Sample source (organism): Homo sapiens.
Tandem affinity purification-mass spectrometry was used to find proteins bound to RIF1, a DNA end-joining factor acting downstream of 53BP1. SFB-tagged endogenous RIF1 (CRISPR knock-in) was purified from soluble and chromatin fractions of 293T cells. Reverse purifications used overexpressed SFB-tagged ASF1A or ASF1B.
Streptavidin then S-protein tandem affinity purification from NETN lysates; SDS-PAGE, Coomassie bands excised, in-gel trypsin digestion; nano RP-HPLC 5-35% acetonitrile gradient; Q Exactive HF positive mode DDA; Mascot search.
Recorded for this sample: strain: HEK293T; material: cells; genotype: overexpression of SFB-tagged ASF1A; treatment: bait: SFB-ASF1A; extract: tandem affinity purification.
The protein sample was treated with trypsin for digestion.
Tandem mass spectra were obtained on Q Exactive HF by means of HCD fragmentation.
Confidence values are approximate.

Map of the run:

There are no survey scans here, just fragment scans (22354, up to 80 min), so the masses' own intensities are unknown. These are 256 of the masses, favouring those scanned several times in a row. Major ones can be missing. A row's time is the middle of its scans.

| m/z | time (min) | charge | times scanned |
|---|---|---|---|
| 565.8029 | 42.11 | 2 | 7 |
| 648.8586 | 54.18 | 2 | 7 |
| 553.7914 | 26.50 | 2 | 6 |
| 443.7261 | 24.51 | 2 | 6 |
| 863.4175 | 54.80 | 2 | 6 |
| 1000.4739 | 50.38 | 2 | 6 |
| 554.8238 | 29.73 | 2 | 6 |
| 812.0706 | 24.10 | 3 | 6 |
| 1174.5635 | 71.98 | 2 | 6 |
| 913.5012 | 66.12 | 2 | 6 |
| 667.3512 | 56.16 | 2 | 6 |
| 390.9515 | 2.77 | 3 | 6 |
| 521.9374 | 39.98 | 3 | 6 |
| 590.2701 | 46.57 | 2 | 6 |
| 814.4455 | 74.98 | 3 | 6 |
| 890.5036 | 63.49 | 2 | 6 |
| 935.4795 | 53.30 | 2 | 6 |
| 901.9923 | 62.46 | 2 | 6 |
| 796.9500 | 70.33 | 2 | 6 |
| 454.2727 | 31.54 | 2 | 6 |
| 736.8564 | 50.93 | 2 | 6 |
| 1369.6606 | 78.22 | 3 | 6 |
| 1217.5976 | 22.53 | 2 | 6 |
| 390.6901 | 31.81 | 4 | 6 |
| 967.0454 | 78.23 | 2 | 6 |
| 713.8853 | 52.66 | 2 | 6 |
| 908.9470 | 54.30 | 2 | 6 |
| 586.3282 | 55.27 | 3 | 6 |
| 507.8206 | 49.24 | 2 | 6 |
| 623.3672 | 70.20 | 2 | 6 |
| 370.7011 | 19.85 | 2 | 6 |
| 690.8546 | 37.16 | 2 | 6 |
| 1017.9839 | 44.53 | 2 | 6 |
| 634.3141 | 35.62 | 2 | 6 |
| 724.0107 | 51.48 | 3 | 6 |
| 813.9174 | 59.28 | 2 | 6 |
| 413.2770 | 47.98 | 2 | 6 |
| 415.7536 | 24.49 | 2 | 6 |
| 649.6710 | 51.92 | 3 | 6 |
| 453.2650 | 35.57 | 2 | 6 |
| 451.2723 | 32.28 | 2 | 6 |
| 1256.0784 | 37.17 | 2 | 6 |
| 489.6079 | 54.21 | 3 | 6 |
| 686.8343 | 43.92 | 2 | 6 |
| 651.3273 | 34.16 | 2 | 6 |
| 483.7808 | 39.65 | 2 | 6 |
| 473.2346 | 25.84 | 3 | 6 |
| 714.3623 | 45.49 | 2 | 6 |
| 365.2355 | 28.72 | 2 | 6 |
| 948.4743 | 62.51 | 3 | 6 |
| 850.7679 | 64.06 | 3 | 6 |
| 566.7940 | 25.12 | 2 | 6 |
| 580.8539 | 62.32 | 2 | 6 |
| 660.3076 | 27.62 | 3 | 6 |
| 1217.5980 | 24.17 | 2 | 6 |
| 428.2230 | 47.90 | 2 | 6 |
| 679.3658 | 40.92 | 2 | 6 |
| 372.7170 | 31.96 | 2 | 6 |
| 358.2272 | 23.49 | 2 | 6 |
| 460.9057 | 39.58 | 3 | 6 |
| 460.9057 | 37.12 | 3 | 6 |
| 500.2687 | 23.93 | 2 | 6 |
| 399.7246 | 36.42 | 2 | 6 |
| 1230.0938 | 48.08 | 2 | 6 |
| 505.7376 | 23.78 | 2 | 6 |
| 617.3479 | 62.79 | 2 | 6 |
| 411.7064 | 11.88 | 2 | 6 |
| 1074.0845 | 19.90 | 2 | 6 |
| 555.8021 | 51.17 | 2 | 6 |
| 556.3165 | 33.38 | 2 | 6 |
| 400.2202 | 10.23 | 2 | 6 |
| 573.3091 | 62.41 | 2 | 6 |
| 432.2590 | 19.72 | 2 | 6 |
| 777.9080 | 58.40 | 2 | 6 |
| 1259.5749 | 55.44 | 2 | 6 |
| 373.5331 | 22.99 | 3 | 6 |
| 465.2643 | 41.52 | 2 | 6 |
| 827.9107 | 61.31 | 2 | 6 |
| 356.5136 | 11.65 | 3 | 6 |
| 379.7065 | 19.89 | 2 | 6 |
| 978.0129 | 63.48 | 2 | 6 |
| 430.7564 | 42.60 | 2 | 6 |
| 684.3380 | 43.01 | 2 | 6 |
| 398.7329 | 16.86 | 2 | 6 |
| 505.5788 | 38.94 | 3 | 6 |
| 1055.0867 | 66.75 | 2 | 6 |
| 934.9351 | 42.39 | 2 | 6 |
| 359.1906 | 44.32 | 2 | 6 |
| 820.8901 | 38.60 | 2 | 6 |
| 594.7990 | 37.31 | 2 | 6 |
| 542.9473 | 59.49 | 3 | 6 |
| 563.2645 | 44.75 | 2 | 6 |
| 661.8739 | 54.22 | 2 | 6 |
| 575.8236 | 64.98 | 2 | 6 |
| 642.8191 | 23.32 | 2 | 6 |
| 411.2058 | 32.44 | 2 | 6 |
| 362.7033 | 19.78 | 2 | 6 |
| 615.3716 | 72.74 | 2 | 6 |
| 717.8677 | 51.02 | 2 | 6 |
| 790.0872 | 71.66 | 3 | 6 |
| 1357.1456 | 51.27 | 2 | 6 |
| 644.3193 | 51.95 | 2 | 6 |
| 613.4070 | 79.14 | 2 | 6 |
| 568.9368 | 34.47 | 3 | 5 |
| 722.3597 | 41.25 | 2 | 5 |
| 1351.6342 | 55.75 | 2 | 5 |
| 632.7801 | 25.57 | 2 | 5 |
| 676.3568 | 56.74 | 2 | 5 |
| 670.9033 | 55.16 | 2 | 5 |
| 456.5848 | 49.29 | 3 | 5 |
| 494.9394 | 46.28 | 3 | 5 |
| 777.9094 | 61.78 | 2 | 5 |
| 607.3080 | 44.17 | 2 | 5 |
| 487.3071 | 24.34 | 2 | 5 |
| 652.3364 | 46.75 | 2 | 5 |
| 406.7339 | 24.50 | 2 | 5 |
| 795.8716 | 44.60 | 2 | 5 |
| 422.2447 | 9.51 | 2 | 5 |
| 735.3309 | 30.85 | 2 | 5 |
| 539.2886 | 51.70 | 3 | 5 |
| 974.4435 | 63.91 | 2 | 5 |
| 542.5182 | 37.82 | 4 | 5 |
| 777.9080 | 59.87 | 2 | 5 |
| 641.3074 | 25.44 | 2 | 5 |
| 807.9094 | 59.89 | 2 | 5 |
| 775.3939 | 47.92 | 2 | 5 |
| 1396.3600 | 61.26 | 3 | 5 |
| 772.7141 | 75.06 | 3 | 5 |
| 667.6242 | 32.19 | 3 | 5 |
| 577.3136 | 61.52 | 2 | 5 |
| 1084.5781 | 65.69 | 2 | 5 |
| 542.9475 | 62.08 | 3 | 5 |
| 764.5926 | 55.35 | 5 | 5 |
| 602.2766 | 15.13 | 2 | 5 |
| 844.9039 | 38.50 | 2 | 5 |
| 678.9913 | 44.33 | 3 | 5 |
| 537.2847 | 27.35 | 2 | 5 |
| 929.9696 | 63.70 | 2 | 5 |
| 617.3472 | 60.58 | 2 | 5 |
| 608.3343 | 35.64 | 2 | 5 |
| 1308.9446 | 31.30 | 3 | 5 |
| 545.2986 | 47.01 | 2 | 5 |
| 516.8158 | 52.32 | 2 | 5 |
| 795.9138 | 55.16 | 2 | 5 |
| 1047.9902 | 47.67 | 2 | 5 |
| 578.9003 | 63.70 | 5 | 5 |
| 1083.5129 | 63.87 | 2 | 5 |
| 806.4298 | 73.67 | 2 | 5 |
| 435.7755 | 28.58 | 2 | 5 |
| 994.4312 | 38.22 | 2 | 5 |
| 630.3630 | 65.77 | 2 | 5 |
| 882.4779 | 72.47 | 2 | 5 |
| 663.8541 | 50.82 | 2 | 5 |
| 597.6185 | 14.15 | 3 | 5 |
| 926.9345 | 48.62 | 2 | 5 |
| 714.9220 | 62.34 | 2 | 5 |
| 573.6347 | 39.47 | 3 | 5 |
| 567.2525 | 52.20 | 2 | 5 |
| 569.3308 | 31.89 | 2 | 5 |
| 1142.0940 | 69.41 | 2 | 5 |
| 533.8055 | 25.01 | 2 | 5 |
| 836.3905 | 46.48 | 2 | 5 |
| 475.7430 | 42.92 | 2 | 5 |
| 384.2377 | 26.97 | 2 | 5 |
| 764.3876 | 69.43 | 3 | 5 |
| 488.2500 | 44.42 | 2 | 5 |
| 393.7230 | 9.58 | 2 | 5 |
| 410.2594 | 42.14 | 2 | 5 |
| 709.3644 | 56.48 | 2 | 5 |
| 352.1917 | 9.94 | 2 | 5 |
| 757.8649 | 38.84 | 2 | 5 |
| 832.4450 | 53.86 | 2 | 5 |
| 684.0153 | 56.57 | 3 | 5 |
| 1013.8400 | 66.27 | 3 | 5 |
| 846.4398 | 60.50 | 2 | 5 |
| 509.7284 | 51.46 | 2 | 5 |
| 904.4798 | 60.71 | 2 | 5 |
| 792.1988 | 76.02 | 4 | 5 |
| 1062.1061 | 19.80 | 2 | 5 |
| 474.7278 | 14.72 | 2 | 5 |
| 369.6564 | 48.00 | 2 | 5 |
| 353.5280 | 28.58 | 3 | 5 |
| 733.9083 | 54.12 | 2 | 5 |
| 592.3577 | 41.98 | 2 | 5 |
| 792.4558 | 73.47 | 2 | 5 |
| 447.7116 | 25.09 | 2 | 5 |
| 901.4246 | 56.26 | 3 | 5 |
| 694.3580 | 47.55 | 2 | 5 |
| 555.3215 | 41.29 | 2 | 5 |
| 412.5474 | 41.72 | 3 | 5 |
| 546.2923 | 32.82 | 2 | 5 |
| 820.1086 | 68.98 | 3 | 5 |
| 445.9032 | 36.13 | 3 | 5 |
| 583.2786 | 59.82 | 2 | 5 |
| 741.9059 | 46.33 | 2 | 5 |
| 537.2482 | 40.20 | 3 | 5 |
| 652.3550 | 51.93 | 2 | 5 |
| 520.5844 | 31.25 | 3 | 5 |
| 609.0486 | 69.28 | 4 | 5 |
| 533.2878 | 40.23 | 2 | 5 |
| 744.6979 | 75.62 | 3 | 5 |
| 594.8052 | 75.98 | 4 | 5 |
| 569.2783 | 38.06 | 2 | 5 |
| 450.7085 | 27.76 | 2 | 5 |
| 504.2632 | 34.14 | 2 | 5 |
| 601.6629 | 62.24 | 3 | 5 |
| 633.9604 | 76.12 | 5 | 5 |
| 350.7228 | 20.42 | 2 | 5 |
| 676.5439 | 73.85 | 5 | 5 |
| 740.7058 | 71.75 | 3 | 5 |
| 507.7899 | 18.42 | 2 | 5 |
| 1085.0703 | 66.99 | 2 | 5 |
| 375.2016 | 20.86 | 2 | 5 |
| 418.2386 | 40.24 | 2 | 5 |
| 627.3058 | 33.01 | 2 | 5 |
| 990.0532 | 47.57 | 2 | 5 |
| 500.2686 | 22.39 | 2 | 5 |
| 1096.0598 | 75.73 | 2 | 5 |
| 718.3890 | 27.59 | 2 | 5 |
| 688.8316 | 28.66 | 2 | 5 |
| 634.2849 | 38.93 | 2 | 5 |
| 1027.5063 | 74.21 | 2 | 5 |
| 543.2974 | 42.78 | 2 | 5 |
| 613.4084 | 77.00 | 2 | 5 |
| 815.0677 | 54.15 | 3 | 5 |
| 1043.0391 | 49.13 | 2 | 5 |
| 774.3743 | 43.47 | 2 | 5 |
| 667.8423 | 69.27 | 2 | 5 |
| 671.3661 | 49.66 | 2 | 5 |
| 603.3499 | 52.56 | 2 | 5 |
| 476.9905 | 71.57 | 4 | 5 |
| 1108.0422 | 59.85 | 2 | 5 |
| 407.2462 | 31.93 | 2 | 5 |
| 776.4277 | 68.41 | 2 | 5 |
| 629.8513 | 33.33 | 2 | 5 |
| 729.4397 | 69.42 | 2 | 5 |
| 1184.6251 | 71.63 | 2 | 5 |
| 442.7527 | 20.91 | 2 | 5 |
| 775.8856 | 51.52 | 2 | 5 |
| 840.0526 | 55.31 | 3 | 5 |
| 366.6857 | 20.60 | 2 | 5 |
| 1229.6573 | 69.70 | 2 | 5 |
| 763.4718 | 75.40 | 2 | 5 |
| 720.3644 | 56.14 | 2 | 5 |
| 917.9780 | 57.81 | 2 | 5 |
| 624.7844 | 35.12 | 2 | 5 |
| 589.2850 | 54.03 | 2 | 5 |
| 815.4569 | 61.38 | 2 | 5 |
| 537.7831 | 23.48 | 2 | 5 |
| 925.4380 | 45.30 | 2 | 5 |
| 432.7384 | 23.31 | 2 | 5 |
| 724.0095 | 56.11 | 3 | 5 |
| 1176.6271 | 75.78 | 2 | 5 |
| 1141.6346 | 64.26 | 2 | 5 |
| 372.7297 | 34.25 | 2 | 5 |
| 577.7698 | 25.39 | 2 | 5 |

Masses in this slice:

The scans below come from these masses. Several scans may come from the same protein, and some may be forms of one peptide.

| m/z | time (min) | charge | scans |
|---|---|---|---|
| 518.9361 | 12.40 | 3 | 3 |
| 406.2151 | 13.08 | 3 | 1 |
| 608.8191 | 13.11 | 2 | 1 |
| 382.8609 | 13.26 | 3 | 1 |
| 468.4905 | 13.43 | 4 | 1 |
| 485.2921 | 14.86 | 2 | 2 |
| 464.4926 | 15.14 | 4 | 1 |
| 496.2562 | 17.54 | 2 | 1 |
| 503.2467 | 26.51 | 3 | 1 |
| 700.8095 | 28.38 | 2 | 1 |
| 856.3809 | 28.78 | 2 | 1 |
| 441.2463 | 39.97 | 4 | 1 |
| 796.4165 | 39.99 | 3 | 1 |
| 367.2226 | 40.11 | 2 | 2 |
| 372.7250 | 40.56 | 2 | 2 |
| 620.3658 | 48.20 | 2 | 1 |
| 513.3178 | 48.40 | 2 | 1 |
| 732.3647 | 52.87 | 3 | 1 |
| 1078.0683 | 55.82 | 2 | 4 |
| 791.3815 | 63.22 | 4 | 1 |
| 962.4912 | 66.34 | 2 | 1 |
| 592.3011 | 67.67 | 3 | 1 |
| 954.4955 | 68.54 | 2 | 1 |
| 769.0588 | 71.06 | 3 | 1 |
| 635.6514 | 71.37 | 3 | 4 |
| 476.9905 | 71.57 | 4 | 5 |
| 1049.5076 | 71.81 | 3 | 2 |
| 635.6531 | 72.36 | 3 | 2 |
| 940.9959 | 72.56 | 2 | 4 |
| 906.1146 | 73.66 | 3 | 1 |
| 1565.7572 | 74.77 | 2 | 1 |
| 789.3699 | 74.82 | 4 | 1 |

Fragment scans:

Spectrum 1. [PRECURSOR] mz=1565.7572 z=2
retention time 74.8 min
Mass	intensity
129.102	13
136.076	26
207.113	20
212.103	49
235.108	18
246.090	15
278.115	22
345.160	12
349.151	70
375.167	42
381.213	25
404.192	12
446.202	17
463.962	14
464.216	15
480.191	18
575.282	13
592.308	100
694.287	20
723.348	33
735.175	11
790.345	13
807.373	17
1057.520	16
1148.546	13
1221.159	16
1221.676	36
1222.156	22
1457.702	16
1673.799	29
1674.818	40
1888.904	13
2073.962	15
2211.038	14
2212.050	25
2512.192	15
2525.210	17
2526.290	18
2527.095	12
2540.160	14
Peptide call: AYNMVDIIHSVVDEREFFEIMPNYAK
Probability correct: 0.90
Could also be: none close
Marked peaks:
y3 381.21
y5 592.31
y6 723.35
y13 1673.80
y18 2211.04
b2 235.11
b3 349.15
b4 480.19
b6 694.29
b7 807.37
b9 1057.52
b13 1457.70
y1-18 129.10
y5-17 575.28
b7-17 790.35
a2 207.11
internal PN 212.10
internal NM 246.09
internal YN 278.12
internal NMV 345.16
internal PNY 375.17
internal PNYA 446.20
immonium Y 136.08
y18 13C 2212.05

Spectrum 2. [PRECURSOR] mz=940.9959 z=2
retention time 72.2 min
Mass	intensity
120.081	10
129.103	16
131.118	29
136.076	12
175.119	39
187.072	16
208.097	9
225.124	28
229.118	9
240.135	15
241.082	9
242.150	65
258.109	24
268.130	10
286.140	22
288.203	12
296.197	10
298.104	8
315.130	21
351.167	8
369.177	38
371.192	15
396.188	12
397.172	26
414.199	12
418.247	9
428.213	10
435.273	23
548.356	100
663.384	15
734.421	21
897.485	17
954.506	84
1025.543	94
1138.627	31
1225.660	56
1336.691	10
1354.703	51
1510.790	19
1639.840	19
Peptide call: IQEGVESLAGYADIFLR
Probability correct: 0.99
Could also be: none close
Marked peaks:
y1 175.12
y2 288.20
y3 435.27
y4 548.36
y5 663.38
y6 734.42
y7 897.49
y8 954.51
y9 1025.54
y10 1138.63
y11 1225.66
y12 1354.70
y14 1510.79
y15 1639.84
b2 242.15
b3 371.19
b4 428.21
y3-17 418.25
y12-18 1336.69
b2-17 225.12
internal EG 187.07
internal VE 229.12
internal QE 258.11
internal EGV-18 268.13
internal EGV 286.14
internal QEG 315.13
internal QEGV 414.20
immonium F 120.08
immonium Y 136.08

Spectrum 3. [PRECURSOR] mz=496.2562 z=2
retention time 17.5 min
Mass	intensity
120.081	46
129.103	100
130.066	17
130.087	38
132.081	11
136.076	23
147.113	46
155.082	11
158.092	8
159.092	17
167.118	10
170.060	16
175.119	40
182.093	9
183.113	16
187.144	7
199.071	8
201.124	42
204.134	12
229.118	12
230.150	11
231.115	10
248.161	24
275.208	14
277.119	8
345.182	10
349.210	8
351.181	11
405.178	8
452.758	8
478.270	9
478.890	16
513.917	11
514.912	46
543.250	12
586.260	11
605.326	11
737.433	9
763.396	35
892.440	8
Peptide call: VESASETIR
Probability correct: 0.98
Could also be: none close
Marked peaks:
y1 175.12
y5 605.33
y7 763.40
y8 892.44
b2 229.12
y1-17 158.09
a2 201.12

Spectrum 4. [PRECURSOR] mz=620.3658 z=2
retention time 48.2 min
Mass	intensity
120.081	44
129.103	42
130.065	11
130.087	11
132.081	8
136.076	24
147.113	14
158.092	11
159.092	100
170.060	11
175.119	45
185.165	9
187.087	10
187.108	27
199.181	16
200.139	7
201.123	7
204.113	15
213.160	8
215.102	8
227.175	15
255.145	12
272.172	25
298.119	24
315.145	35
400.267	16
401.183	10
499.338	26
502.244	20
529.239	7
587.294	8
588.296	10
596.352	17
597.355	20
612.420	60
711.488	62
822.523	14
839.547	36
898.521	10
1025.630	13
Peptide call: DVWQVIVKPR
Probability correct: 0.99
Could also be: none close
Marked peaks:
y1 175.12
y2 272.17
y3 400.27
y4 499.34
y5 612.42
y6 711.49
y7 839.55
y8 1025.63
b2 215.10
b3 401.18
b4 529.24
y1-17 158.09
y2-17 255.15
y7-17 822.52
a2 187.11
internal VI-28 185.17
internal VI 213.16
internal WQ 315.15
immonium W 159.09

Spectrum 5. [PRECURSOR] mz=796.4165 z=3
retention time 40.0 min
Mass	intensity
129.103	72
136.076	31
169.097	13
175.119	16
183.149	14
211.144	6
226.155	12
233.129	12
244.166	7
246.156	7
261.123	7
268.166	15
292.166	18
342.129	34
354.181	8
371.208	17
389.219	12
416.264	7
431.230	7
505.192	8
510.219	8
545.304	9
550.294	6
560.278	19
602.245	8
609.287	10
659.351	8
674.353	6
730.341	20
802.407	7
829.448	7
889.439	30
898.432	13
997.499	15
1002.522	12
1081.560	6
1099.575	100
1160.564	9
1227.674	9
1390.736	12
Peptide call: KPYPEDPAVYKPLSQEELQR
Probability correct: 0.99
Could also be: none close
Marked peaks:
y1 175.12
y3 416.26
y4 545.30
y5 674.35
y6 802.41
y7 889.44
y8 1002.52
y9 1099.58
y9^2 550.29
y10 1227.67
y11 1390.74
y14^2 829.45
b2 226.16
b3 389.22
b6 730.34
b8 898.43
b9 997.50
b10 1160.56
b3-18 371.21
internal PA 169.10
internal PL-28 183.15
internal PL 211.14
internal PY-28 233.13
internal PY 261.12
internal PAV 268.17
internal YK 292.17
internal PED 342.13
internal PAVY 431.23
internal YPED 505.19
internal PEDPA 510.22
internal PYPED 602.25
internal PEDPAV 609.29
immonium Y 136.08

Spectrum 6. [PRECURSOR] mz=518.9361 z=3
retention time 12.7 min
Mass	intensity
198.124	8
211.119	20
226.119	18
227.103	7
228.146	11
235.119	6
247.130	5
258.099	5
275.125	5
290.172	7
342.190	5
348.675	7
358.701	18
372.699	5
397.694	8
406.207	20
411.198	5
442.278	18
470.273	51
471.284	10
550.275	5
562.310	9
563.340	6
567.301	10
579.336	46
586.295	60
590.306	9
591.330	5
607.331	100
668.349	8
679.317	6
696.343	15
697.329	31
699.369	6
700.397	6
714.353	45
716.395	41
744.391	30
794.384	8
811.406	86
Peptide call: not identified

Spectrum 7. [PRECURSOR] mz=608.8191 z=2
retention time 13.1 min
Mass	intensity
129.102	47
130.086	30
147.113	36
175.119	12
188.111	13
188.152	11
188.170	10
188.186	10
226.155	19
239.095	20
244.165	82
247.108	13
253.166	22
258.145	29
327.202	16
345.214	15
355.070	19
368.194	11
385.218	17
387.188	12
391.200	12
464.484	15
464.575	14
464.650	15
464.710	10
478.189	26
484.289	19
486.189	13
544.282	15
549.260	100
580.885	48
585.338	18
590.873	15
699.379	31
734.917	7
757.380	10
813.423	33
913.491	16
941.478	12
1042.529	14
Peptide call: IRDVTNNQEK
Probability correct: 0.99
Could also be: none close
Marked peaks:
y1 147.11
b3 385.22
b4 484.29
b5 585.34
b6 699.38
b7 813.42
b8 941.48
y1-18 129.10
y1-17 130.09
y2-18 258.15
y3-17 387.19
b2-17 253.17
b3-17 368.19
a8 913.49

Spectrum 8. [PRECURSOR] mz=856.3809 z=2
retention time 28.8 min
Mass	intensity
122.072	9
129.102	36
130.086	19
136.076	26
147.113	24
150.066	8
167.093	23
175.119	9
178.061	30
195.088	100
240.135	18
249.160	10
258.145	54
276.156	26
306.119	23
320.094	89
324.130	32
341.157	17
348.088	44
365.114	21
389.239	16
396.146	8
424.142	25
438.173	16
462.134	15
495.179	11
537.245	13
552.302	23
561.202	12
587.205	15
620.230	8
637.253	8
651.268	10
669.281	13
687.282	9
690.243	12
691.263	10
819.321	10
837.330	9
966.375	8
Peptide call: GHENVEAAQAEYIEK and an aluminium ion in place of three protons (+23.958 Da), position not fixed by the fragments
Probability correct: 0.90
Could also be: none close
Marked peaks:
y1 147.11
y2 276.16
y3 389.24
y4 552.30
b2 195.09
b3 348.09
b4 462.13
b5 561.20
b6 690.24
y1-18 129.10
y1-17 130.09
y2-18 258.15
a2 167.09
a3 320.09
immonium Y 136.08

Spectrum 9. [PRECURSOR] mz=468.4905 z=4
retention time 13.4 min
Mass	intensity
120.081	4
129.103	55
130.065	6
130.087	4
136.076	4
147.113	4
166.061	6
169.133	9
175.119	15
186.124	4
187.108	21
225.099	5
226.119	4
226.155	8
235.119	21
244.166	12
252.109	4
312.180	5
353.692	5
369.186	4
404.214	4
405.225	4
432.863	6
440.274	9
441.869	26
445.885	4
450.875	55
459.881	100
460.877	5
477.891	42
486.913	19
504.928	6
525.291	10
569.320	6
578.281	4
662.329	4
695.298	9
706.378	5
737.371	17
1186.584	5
Peptide call: DVKPHNVM[Oxidation]IDHEHRK
Probability correct: 0.90
Could also be: none close
Marked peaks:
y1 147.11
y3 440.27
y4 569.32
y5 706.38
y5^2 353.69
b12^3 477.89
y1-18 129.10
y1-17 130.09
a2 187.11

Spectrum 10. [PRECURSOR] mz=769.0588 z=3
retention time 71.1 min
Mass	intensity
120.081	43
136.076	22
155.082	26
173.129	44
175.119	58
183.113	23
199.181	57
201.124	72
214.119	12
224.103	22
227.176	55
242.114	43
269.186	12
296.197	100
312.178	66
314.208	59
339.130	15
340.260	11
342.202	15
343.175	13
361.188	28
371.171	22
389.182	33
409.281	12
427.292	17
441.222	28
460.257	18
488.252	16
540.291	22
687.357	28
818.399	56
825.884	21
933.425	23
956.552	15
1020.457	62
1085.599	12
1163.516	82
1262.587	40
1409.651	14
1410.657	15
Peptide call: ISLLLDPGSFVE[Methyl]SDMFVEHR
Probability correct: 0.90
Could also be: none close
Marked peaks:
y1 175.12
y2 312.18
y3 441.22
y4 540.29
y5 687.36
y6 818.40
y7 933.43
y8 1020.46
y9 1163.52
y10 1262.59
y11 1409.65
y14^2 825.88
b2 201.12
b3 314.21
b4 427.29
b2-18 183.11
b3-18 296.20
b4-18 409.28
a2 173.13
internal PG 155.08
internal LL-28 199.18
internal PGS-18 224.10
internal LL 227.18
internal PGS 242.11
internal LLL 340.26
internal LLD 342.20
internal PGSF 389.18
internal PGSFV 488.25
immonium F 120.08
y11 13C 1410.66

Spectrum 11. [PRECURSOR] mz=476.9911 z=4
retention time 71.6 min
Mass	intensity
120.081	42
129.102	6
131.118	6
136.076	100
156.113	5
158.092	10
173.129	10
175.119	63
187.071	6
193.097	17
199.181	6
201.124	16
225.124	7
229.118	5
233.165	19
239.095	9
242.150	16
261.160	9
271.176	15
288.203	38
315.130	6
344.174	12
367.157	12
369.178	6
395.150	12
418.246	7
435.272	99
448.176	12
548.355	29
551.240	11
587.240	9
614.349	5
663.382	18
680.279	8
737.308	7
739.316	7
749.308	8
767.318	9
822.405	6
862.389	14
Relative to scan 2, the neutral mass is about 23.96 Da heavier. The peaks in common include scan 2's b2, y1, y2, y3, y4 and y5. Shifted by that mass: scan 2's b3 to 395.15.
Peptide call: IQEGVESLAGYADIFLR with an aluminium ion in place of three protons (+23.958 Da); the site is not settled
Probability correct: 0.90
Could also be: none close
Marked peaks:
y1 175.12
y2 288.20
y3 435.27
y4 548.36
y5 663.38
b2 242.15
b3 395.15
b5 551.24
b6 680.28
b7 767.32
y1-17 158.09
y2-17 271.18
y3-17 418.25
b2-17 225.12
b7-18 749.31
b8-18 862.39
a3 367.16
a7 739.32
internal SL-28 173.13
internal AD 187.07
internal SL 201.12
internal VE 229.12
internal IF-28 233.17
internal IF 261.16
immonium F 120.08
immonium Y 136.08

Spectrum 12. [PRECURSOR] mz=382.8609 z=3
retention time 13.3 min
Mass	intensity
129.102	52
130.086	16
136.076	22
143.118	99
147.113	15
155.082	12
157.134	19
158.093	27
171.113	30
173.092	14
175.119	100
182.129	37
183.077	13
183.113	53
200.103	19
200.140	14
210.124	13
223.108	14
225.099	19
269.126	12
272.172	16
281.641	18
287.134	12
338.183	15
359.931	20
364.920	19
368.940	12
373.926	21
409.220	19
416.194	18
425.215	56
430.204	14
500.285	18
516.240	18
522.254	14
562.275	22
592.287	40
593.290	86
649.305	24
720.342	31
Peptide call: QVAQASHSYR
Probability correct: 0.99
Could also be: none close
Marked peaks:
y1 175.12
y2 338.18
y3 425.22
y4 562.28
y4^2 281.64
y5 649.31
y6 720.34
y1-17 158.09
y7-17^2 416.19
b2-18 210.12
b4-18 409.22
a2 200.14
internal QAS-18 269.13
internal QAS 287.13
immonium Y 136.08

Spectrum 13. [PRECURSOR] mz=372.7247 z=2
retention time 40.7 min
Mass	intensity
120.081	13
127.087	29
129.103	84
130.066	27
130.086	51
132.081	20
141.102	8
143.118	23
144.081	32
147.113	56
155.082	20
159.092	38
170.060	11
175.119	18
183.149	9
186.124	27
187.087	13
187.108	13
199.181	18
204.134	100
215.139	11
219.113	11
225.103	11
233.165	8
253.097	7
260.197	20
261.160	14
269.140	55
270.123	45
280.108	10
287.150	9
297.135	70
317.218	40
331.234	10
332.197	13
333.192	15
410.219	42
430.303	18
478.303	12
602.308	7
Peptide call: KAAAAAGGK
Probability correct: 0.95
Could also be: none close
Marked peaks:
y1 147.11
y2 204.13
y3 261.16
y4 332.20
y1-18 129.10
y1-17 130.09
y2-18 186.12
y2-17 187.11

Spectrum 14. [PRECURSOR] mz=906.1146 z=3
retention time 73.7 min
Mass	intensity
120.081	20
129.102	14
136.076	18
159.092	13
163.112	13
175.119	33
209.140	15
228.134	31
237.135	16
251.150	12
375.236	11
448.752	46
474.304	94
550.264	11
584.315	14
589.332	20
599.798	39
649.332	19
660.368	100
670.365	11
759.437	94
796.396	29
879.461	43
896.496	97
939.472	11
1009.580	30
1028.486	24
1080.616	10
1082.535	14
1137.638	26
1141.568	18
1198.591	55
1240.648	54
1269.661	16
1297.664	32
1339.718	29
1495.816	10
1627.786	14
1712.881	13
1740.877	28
Peptide call: no confident match

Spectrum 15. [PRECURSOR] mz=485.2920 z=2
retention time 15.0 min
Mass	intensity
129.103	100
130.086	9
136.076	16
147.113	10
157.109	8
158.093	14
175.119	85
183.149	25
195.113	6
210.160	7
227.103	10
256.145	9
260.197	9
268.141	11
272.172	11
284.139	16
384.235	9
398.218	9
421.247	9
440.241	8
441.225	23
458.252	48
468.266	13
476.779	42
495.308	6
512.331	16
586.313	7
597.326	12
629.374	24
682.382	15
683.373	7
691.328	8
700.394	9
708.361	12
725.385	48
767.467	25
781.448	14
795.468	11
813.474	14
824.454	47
Peptide call: KVQRPWR
Probability correct: 0.98
Could also be: none close
Marked peaks:
y1 175.12
y3 458.25
y6^2 421.25
b4 512.33
b6 795.47
y1-18 157.11
y1-17 158.09
y3-18 440.24
y3-17 441.23
y4-17 597.33
y5-17 725.39
y6-17 824.45
b2-18 210.16
b4-17 495.31
a6 767.47
precursor-17^2 476.78
internal PW-28 256.15
internal PW 284.14
internal VQR 384.24

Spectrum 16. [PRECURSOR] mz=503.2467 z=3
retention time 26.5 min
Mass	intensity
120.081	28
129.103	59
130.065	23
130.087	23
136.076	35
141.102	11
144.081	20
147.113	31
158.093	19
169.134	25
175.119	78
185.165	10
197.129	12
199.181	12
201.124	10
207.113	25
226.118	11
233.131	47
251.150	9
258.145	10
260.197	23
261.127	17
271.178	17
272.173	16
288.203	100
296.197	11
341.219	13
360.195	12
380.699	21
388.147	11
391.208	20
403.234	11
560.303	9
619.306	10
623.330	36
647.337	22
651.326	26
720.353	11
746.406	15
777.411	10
Peptide call: SFRPYHTTDDLR
Probability correct: 0.90
Could also be: none close
Marked peaks:
y1 175.12
y2 288.20
y3 403.23
y5 619.31
y6 720.35
b3 391.21
b5 651.33
y1-17 158.09
y2-17 271.18
a2 207.11
a5 623.33
immonium F 120.08
immonium Y 136.08

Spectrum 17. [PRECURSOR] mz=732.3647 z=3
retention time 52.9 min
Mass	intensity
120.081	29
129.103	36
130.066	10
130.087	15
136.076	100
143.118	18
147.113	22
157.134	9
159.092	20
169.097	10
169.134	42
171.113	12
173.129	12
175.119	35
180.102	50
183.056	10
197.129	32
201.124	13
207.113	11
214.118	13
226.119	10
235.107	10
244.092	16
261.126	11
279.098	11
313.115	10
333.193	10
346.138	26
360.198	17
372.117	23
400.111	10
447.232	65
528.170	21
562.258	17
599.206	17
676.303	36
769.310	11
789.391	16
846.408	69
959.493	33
Peptide call: IM[Oxidation]DQAITVGAPVIGLNDSGGAR + an aluminium ion in place of three protons (+23.958 Da) (site open)
Probability correct: 0.90
Could also be: none close
Marked peaks:
y1 175.12
y4 360.20
y5 447.23
y6 562.26
y7 676.30
y8 789.39
y9 846.41
y10 959.49
b2 261.13
b3 400.11
b4 528.17
b5 599.21
b2-64 197.13
a3 372.12
internal GAP 226.12

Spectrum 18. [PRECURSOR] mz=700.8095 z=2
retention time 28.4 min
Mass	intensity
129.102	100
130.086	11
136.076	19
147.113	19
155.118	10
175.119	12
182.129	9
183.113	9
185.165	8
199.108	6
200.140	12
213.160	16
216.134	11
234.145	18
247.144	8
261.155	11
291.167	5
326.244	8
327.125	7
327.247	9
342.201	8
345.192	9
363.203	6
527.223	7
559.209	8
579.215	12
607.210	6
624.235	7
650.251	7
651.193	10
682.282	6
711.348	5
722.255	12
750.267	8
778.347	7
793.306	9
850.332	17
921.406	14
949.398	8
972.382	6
Peptide call: KAYGGAYDVMSSK + an aluminium ion in place of three protons (+23.958 Da) (site open)
Probability correct: 0.90
Could also be: none close
Marked peaks:
y1 147.11
y2 234.15
b2 200.14
b3 363.20
b7 711.35
b8 850.33
b9 949.40
y1-18 129.10
y1-17 130.09
y2-18 216.13
b2-18 182.13
b2-17 183.11
b3-18 345.19
a9 921.41
immonium Y 136.08

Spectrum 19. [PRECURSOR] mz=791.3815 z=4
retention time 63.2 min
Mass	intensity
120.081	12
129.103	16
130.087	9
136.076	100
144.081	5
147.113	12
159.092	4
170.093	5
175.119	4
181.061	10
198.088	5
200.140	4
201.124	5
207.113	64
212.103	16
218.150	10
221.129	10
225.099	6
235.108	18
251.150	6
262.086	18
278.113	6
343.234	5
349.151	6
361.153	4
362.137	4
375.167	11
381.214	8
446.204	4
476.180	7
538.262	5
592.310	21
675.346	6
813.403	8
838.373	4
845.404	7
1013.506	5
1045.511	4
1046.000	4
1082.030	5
Compared with scan 1, the neutral mass is about 32.00 Da heavier. The peaks in common include that scan's b2, b3, y3 and y5.
Peptide call: AYNM[Oxidation]VDIIHSVVDEREFFEIM[Oxidation]PNYAK
Probability correct: 0.90
Could also be: none close
Marked peaks:
y1 147.11
y2 218.15
y3 381.21
y5 592.31
y13^2 845.40
b2 235.11
b3 349.15
y1-18 129.10
y1-17 130.09
y2-18 200.14
y2-17 201.12
y6-64 675.35
y13-64^2 813.40
a2 207.11
internal PN 212.10
internal HS 225.10
internal IH 251.15
internal NM[Oxidation] 262.09
internal YN 278.11
internal NM[Oxidation]V 361.15
internal M[Oxidation]VD 362.14
internal PNY 375.17
internal PNYA 446.20
internal NM[Oxidation]VD 476.18
immonium F 120.08
immonium Y 136.08

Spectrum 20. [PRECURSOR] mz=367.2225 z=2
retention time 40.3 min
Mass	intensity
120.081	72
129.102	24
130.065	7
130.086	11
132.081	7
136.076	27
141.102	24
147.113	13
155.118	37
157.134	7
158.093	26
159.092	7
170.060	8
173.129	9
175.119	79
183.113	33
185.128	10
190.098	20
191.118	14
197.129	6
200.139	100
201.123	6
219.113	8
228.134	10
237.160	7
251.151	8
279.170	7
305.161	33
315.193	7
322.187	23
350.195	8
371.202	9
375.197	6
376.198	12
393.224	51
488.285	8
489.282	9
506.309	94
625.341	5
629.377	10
Peptide call: unassigned

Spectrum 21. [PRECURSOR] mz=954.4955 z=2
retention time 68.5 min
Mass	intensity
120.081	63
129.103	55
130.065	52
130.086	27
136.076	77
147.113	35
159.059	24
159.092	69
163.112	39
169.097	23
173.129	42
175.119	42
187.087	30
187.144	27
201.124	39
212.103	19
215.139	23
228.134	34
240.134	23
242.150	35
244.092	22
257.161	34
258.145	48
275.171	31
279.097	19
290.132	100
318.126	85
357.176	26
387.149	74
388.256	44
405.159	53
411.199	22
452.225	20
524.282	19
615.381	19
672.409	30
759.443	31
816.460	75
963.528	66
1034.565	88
Peptide call: MWSIENIAFGSGGGLLQK
Probability correct: 0.99
Could also be: none close
Marked peaks:
y1 147.11
y2 275.17
y3 388.26
y6 615.38
y7 672.41
y8 759.44
y9 816.46
y10 963.53
y11 1034.57
b2 318.13
b3 405.16
y1-18 129.10
y1-17 130.09
y2-18 257.16
y2-17 258.15
b3-18 387.15
a2 290.13
internal SI-28 173.13
internal SI 201.12
internal NI 228.13
internal LQ 242.15
internal EN 244.09
internal IEN 357.18
immonium F 120.08
immonium W 159.09

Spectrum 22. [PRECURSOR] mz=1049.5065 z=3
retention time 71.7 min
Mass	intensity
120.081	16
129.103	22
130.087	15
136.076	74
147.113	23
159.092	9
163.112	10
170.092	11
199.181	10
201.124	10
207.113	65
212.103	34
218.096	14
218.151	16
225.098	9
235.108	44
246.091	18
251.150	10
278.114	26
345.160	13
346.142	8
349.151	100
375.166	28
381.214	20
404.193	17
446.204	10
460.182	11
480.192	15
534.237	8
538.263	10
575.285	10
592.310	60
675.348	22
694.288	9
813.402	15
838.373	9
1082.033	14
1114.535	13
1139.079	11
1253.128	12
Compared with scan 19, this peptide measures about 16.00 Da lighter. The peaks in common include that scan's b2, b3, y1, y2, y3 and y5.
Peptide call: AYNMVDIIHSVVDEREFFEIM[Oxidation]PNYAK
Probability correct: 0.90
Could also be: none close
Marked peaks:
y1 147.11
y2 218.15
y3 381.21
y5 592.31
b2 235.11
b3 349.15
b4 480.19
b6 694.29
y1-18 129.10
y1-17 130.09
y2-17 201.12
y5-17 575.29
y6-64 675.35
a2 207.11
internal PN 212.10
internal NM-28 218.10
internal HS 225.10
internal NM 246.09
internal IH 251.15
internal YN 278.11
internal NMV 345.16
internal MVD 346.14
internal PNY 375.17
internal PNYA 446.20
immonium F 120.08
immonium Y 136.08

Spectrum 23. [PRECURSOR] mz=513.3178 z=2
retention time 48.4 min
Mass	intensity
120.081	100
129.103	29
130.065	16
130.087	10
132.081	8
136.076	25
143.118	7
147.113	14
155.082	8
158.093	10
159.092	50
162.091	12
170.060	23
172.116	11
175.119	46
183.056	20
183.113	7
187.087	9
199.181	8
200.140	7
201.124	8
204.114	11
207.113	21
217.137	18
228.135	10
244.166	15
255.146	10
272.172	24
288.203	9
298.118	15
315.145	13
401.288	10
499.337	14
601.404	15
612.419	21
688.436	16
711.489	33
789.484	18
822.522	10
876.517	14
Relative to scan 4, this peptide measures about 214.10 Da lighter. Shared peaks include that scan's y1, y2, y4, y5 and y6. Moved by the same mass: that scan's b4 to 315.15 (b2 here).
Peptide call: WQVIVKPR
Probability correct: 0.99
Could also be: none close
Marked peaks:
y1 175.12
y2 272.17
y4 499.34
y5 612.42
y6 711.49
b2 315.15
y1-17 158.09
y2-17 255.15
y7-17 822.52
b2-17 298.12
immonium W 159.09

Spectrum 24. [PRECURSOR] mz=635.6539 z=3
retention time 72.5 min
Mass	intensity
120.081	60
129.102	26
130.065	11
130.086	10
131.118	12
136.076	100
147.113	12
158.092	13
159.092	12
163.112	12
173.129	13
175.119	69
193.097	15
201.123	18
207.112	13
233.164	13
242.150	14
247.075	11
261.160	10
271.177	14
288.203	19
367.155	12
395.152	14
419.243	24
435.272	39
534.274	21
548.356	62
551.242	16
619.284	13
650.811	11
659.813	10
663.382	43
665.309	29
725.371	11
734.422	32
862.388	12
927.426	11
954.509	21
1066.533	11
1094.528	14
The same neutral mass as scan 11, in a different charge state. Shared peaks include scan 11's b2, b3, b5, y1, y2, y3, y4 and y5.
Peptide call: IQEGVESLAGYADIFLR with an aluminium ion in place of three protons (+23.958 Da) (unlocalised)
Probability correct: 0.90
Could also be: none close
Marked peaks:
y1 175.12
y2 288.20
y3 435.27
y4 548.36
y5 663.38
y6 734.42
y8 954.51
b2 242.15
b3 395.15
b5 551.24
y1-17 158.09
y2-17 271.18
b8-18 862.39
a3 367.16
internal SL-28 173.13
internal SL 201.12
internal IF-28 233.16
internal IF 261.16
immonium F 120.08
immonium Y 136.08

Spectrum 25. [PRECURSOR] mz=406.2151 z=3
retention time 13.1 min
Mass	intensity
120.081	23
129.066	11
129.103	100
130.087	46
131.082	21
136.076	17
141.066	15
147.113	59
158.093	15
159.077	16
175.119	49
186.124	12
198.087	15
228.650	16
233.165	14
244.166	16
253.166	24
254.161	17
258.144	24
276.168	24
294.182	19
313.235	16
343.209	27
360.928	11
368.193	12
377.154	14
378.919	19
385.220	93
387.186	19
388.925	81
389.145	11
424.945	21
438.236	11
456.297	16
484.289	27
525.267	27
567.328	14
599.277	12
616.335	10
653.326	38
Same neutral mass as scan 7, at another charge and at about the same time. Recurring here: scan 7's b3, b4 and y1.
Peptide call: IRDVTNNQEK
Probability correct: 0.90
Could also be: none close
Marked peaks:
y1 147.11
b3 385.22
b4 484.29
y1-18 129.10
y1-17 130.09
y2-18 258.14
y3-17 387.19
b2-17 253.17
b3-17 368.19
b5-18 567.33
a4 456.30

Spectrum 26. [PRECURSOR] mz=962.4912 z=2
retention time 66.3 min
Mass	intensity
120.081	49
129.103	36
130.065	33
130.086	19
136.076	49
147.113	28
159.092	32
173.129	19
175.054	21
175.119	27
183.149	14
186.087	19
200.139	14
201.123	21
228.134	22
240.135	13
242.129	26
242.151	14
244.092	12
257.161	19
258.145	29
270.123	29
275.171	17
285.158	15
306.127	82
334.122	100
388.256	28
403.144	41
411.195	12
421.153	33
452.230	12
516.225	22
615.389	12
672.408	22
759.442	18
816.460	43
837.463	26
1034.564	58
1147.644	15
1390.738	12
Relative to scan 21, this peptide measures about 15.99 Da heavier. The peaks in common include that scan's y1, y2, y3, y6, y7, y8, y9 and y11. Moved by the same mass: scan 21's b2 to 334.12, b3 to 421.15.
Peptide call: M[Oxidation]WSIENIAFGSGGGLLQK
Probability correct: 0.98
Could also be: none close
Marked peaks:
y1 147.11
y2 275.17
y3 388.26
y6 615.39
y7 672.41
y8 759.44
y9 816.46
y11 1034.56
y12 1147.64
y14 1390.74
b2 334.12
b3 421.15
y1-18 129.10
y1-17 130.09
y2-18 257.16
y2-17 258.15
b2-64 270.12
b3-18 403.14
b4-18 516.23
a2 306.13
internal SI-28 173.13
internal NI-28 200.14
internal SI 201.12
internal NI 228.13
internal LQ 242.15
internal EN 244.09
internal GGGL 285.16
immonium F 120.08
immonium W 159.09

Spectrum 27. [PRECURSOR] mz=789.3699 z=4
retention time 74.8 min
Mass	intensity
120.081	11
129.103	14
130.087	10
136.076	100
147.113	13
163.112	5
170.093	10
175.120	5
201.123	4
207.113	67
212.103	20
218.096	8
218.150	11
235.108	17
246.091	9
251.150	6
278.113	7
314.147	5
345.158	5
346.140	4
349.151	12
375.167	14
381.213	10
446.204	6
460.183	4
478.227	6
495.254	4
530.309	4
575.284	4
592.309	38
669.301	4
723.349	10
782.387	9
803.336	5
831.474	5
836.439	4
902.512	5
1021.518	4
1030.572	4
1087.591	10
Peptide call: AYNMVDIIHSVVDEREFFEIMPNYAK with an aluminium ion in place of three protons (+23.958 Da) (unlocalised)
Probability correct: 0.40
Could also be: none close
Marked peaks:
y1 147.11
y2 218.15
y3 381.21
y4 495.25
y5 592.31
y6 723.35
y7 836.44
b2 235.11
b3 349.15
y1-18 129.10
y1-17 130.09
y2-17 201.12
y4-17 478.23
y5-17 575.28
a2 207.11
internal PN 212.10
internal NM-28 218.10
internal NM 246.09
internal IH 251.15
internal YN 278.11
internal NMV 345.16
internal PNY 375.17
internal PNYA 446.20
immonium F 120.08
immonium Y 136.08

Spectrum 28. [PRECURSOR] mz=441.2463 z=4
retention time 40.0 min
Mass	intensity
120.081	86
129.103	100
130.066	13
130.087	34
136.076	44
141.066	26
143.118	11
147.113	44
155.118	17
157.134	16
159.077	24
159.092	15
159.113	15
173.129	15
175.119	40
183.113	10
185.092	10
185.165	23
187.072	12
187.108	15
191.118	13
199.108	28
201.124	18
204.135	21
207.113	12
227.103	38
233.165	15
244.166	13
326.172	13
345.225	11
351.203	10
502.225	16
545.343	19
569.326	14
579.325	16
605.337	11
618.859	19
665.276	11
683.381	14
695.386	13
Peptide call: LADPEVLKRPEYFGK
Probability correct: 0.90
Could also be: none close
Marked peaks:
y1 147.11
y2 204.14
y3 351.20
y9^2 569.33
y10^2 618.86
y11^2 683.38
y1-18 129.10
y1-17 130.09
y2-17 187.11
a2 157.13
internal PEV 326.17
immonium F 120.08
immonium Y 136.08

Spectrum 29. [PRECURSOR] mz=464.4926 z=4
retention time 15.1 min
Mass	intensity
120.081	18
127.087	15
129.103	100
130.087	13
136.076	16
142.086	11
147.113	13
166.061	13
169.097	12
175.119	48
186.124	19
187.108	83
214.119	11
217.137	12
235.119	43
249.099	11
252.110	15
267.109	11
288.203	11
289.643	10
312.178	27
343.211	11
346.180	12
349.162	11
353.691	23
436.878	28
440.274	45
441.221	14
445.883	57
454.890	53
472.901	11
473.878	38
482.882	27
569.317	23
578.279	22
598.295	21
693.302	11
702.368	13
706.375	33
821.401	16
Against scan 9, the neutral mass is about 15.99 Da lighter. Recurring here: that scan's y1, y3, y4, y5 and y5^2.
Peptide call: DVKPHNVMIDHEHRK
Probability correct: 0.90
Could also be: none close
Marked peaks:
y1 147.11
y3 440.27
y4 569.32
y5 706.38
y5^2 353.69
y6 821.40
b6^2 346.18
y1-18 129.10
y1-17 130.09
a2 187.11
internal PHN 349.16

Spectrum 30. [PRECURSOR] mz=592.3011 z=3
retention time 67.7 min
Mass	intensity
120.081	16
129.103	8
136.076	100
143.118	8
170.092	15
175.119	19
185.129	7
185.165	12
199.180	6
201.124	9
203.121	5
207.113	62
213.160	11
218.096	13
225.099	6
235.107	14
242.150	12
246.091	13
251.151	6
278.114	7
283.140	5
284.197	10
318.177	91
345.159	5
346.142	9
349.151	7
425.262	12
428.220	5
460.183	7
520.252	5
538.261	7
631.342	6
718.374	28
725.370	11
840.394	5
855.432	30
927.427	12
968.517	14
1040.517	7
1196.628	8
Against scan 1, this peptide measures about 1355.62 Da lighter. Shared peaks include scan 1's b2 and b3. Shifted by that mass: that scan's y13 to 318.18 (y2 here), y18 to 855.43 (y7 here).
Peptide call: AYNMVDIIHSVVDE[Methyl]R
Probability correct: 0.90
Could also be: none close
Marked peaks:
y1 175.12
y2 318.18
y5 631.34
y6 718.37
y7 855.43
y7^2 428.22
y8 968.52
y10 1196.63
b2 235.11
b3 349.15
b9-18^2 520.25
a2 207.11
internal NM-28 218.10
internal HS 225.10
internal NM 246.09
internal IH 251.15
internal YN 278.11
internal NMV 345.16
internal MVD 346.14
internal NMVD 460.18
immonium Y 136.08

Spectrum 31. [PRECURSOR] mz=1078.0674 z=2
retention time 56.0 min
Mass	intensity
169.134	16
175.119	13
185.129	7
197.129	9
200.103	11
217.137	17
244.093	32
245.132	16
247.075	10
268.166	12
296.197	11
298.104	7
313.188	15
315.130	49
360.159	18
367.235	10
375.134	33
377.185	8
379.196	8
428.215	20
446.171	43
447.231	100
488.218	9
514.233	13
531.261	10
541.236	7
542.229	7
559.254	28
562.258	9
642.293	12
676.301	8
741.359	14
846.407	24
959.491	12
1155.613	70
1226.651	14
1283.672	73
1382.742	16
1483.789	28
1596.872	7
Against scan 17, this peptide measures about 39.95 Da lighter. Recurring here: scan 17's y1, y5, y6, y7, y9 and y10. Shifted by that mass: that scan's b3 to 360.16, b4 to 488.22, b5 to 559.25.
Peptide call: IMDQAITVGAPVIGLNDSGGAR
Probability correct: 0.99
Could also be: none close
Marked peaks:
y1 175.12
y5 447.23
y6 562.26
y7 676.30
y9 846.41
y10 959.49
y12 1155.61
y13 1226.65
y14 1283.67
y15 1382.74
y16 1483.79
y17 1596.87
b2 245.13
b3 360.16
b4 488.22
b5 559.25
b5-17 542.23
a2 217.14
a5 531.26
internal PV-28 169.13
internal AI 185.13
internal PV 197.13
internal QA 200.10
internal DQ 244.09
internal MD 247.08
internal APV 268.17
internal QAI 313.19
internal DQA 315.13
internal PVIG 367.24
internal MDQ 375.13
internal DQAI 428.22
internal MDQA 446.17

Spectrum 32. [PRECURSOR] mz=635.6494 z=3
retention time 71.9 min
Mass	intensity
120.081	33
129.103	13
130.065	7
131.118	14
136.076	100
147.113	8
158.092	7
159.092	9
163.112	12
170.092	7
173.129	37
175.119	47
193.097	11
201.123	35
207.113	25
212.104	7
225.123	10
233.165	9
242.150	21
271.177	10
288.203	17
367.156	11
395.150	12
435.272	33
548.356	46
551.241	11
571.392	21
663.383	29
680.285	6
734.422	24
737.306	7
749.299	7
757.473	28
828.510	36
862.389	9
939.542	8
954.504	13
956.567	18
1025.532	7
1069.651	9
The same neutral mass as scan 11, at another charge and at about the same time. Shared peaks include that scan's b3, b5, b6, y1, y2, y3, y4 and y5.
Peptide call: IQEGVESLAGYADIFLR with an aluminium ion in place of three protons (+23.958 Da); the site is not settled
Probability correct: 0.90
Could also be: none close
Marked peaks:
y1 175.12
y2 288.20
y3 435.27
y4 548.36
y5 663.38
y6 734.42
y8 954.50
b2 242.15
b3 395.15
b5 551.24
b6 680.29
y1-17 158.09
y2-17 271.18
b2-17 225.12
b7-18 749.30
b8-18 862.39
a3 367.16
internal SL-28 173.13
internal SL 201.12
immonium F 120.08
immonium Y 136.08

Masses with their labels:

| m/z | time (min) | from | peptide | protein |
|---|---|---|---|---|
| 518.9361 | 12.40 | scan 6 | not assigned | - |
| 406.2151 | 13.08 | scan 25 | IRDVTNNQEK | DIS3 |
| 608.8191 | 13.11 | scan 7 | IRDVTNNQEK | DIS3 |
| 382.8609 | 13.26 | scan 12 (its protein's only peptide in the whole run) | QVAQASHSYR | SCO2 (rests on one peptide) |
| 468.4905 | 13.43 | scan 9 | DVKPHNVM[Oxidation]IDHEHRK | CSNK2A1 (or a close relative) |
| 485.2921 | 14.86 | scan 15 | KVQRPWR | PCCB |
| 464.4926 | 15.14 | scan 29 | DVKPHNVMIDHEHRK | CSNK2A1 (or a close relative) |
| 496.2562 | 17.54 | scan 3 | VESASETIR | FOXP4 |
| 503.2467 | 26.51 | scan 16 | SFRPYHTTDDLR | GSE1 |
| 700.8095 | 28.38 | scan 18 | KAYGGAYDVMSSK + an aluminium ion in place of three protons (+23.958 Da) (site open) | PCCB |
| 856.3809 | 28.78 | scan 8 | GHENVEAAQAEYIEK with an aluminium ion in place of three protons (+23.958 Da); the site is not settled | PCCB |
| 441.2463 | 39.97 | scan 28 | LADPEVLKRPEYFGK | CNOT4 |
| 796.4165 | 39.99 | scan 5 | KPYPEDPAVYKPLSQEELQR | CNOT4 |
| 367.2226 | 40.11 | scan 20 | not assigned | - |
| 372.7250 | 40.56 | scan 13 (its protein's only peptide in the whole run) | KAAAAAGGK | ABT1 (rests on one peptide) |
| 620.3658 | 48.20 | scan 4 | DVWQVIVKPR | IRS4 |
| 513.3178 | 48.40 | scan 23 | WQVIVKPR | IRS4 |
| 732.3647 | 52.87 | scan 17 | IM[Oxidation]DQAITVGAPVIGLNDSGGAR and an aluminium ion in place of three protons (+23.958 Da), position not fixed by the fragments | PCCB |
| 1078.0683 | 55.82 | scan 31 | IMDQAITVGAPVIGLNDSGGAR | PCCB |
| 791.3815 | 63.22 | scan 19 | AYNM[Oxidation]VDIIHSVVDEREFFEIM[Oxidation]PNYAK | PCCB |
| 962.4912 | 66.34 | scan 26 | M[Oxidation]WSIENIAFGSGGGLLQK | NAMPT |
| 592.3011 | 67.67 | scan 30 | AYNMVDIIHSVVDE[Methyl]R | PCCB |
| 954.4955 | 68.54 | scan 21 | MWSIENIAFGSGGGLLQK | NAMPT |
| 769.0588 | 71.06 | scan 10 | ISLLLDPGSFVE[Methyl]SDMFVEHR | PCCB |
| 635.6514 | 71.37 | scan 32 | IQEGVESLAGYADIFLR + an aluminium ion in place of three protons (+23.958 Da) (site open) | PCCB |
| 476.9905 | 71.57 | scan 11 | IQEGVESLAGYADIFLR + an aluminium ion in place of three protons (+23.958 Da) (site open) | PCCB |
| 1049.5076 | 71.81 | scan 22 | AYNMVDIIHSVVDEREFFEIM[Oxidation]PNYAK | PCCB |
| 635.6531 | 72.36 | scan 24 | IQEGVESLAGYADIFLR with an aluminium ion in place of three protons (+23.958 Da); the site is not settled | PCCB |
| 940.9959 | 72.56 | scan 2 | IQEGVESLAGYADIFLR | PCCB |
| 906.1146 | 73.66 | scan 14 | not assigned | - |
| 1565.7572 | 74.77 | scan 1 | AYNMVDIIHSVVDEREFFEIMPNYAK | PCCB |
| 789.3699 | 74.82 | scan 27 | AYNMVDIIHSVVDEREFFEIMPNYAK with an aluminium ion in place of three protons (+23.958 Da); the site is not settled (only a guess) | PCCB, if the peptide is right |

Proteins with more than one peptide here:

- Scans 1, 2, 8, 10, 11, 15, 17, 18, 19, 22, 24, 30, 31 and 32: 8 peptides of Propionyl-CoA carboxylase beta chain, mitochondrial (PCCB, P05166). These scans cover residues 70-89, 144-182, 313-338, 433-445, 475-489 and 526-532 of its 539 residues. Scan 27 may belong here too.
- Scans 4 and 23: 2 peptides of Insulin receptor substrate 4 (IRS4, O14654). These scans cover residues 233-242 of its 1257 residues.
- Scans 5 and 28: 2 peptides of CCR4-NOT transcription complex subunit 4 (CNOT4, O95628). These scans cover residues 58-77 and 120-134 of its 575 residues.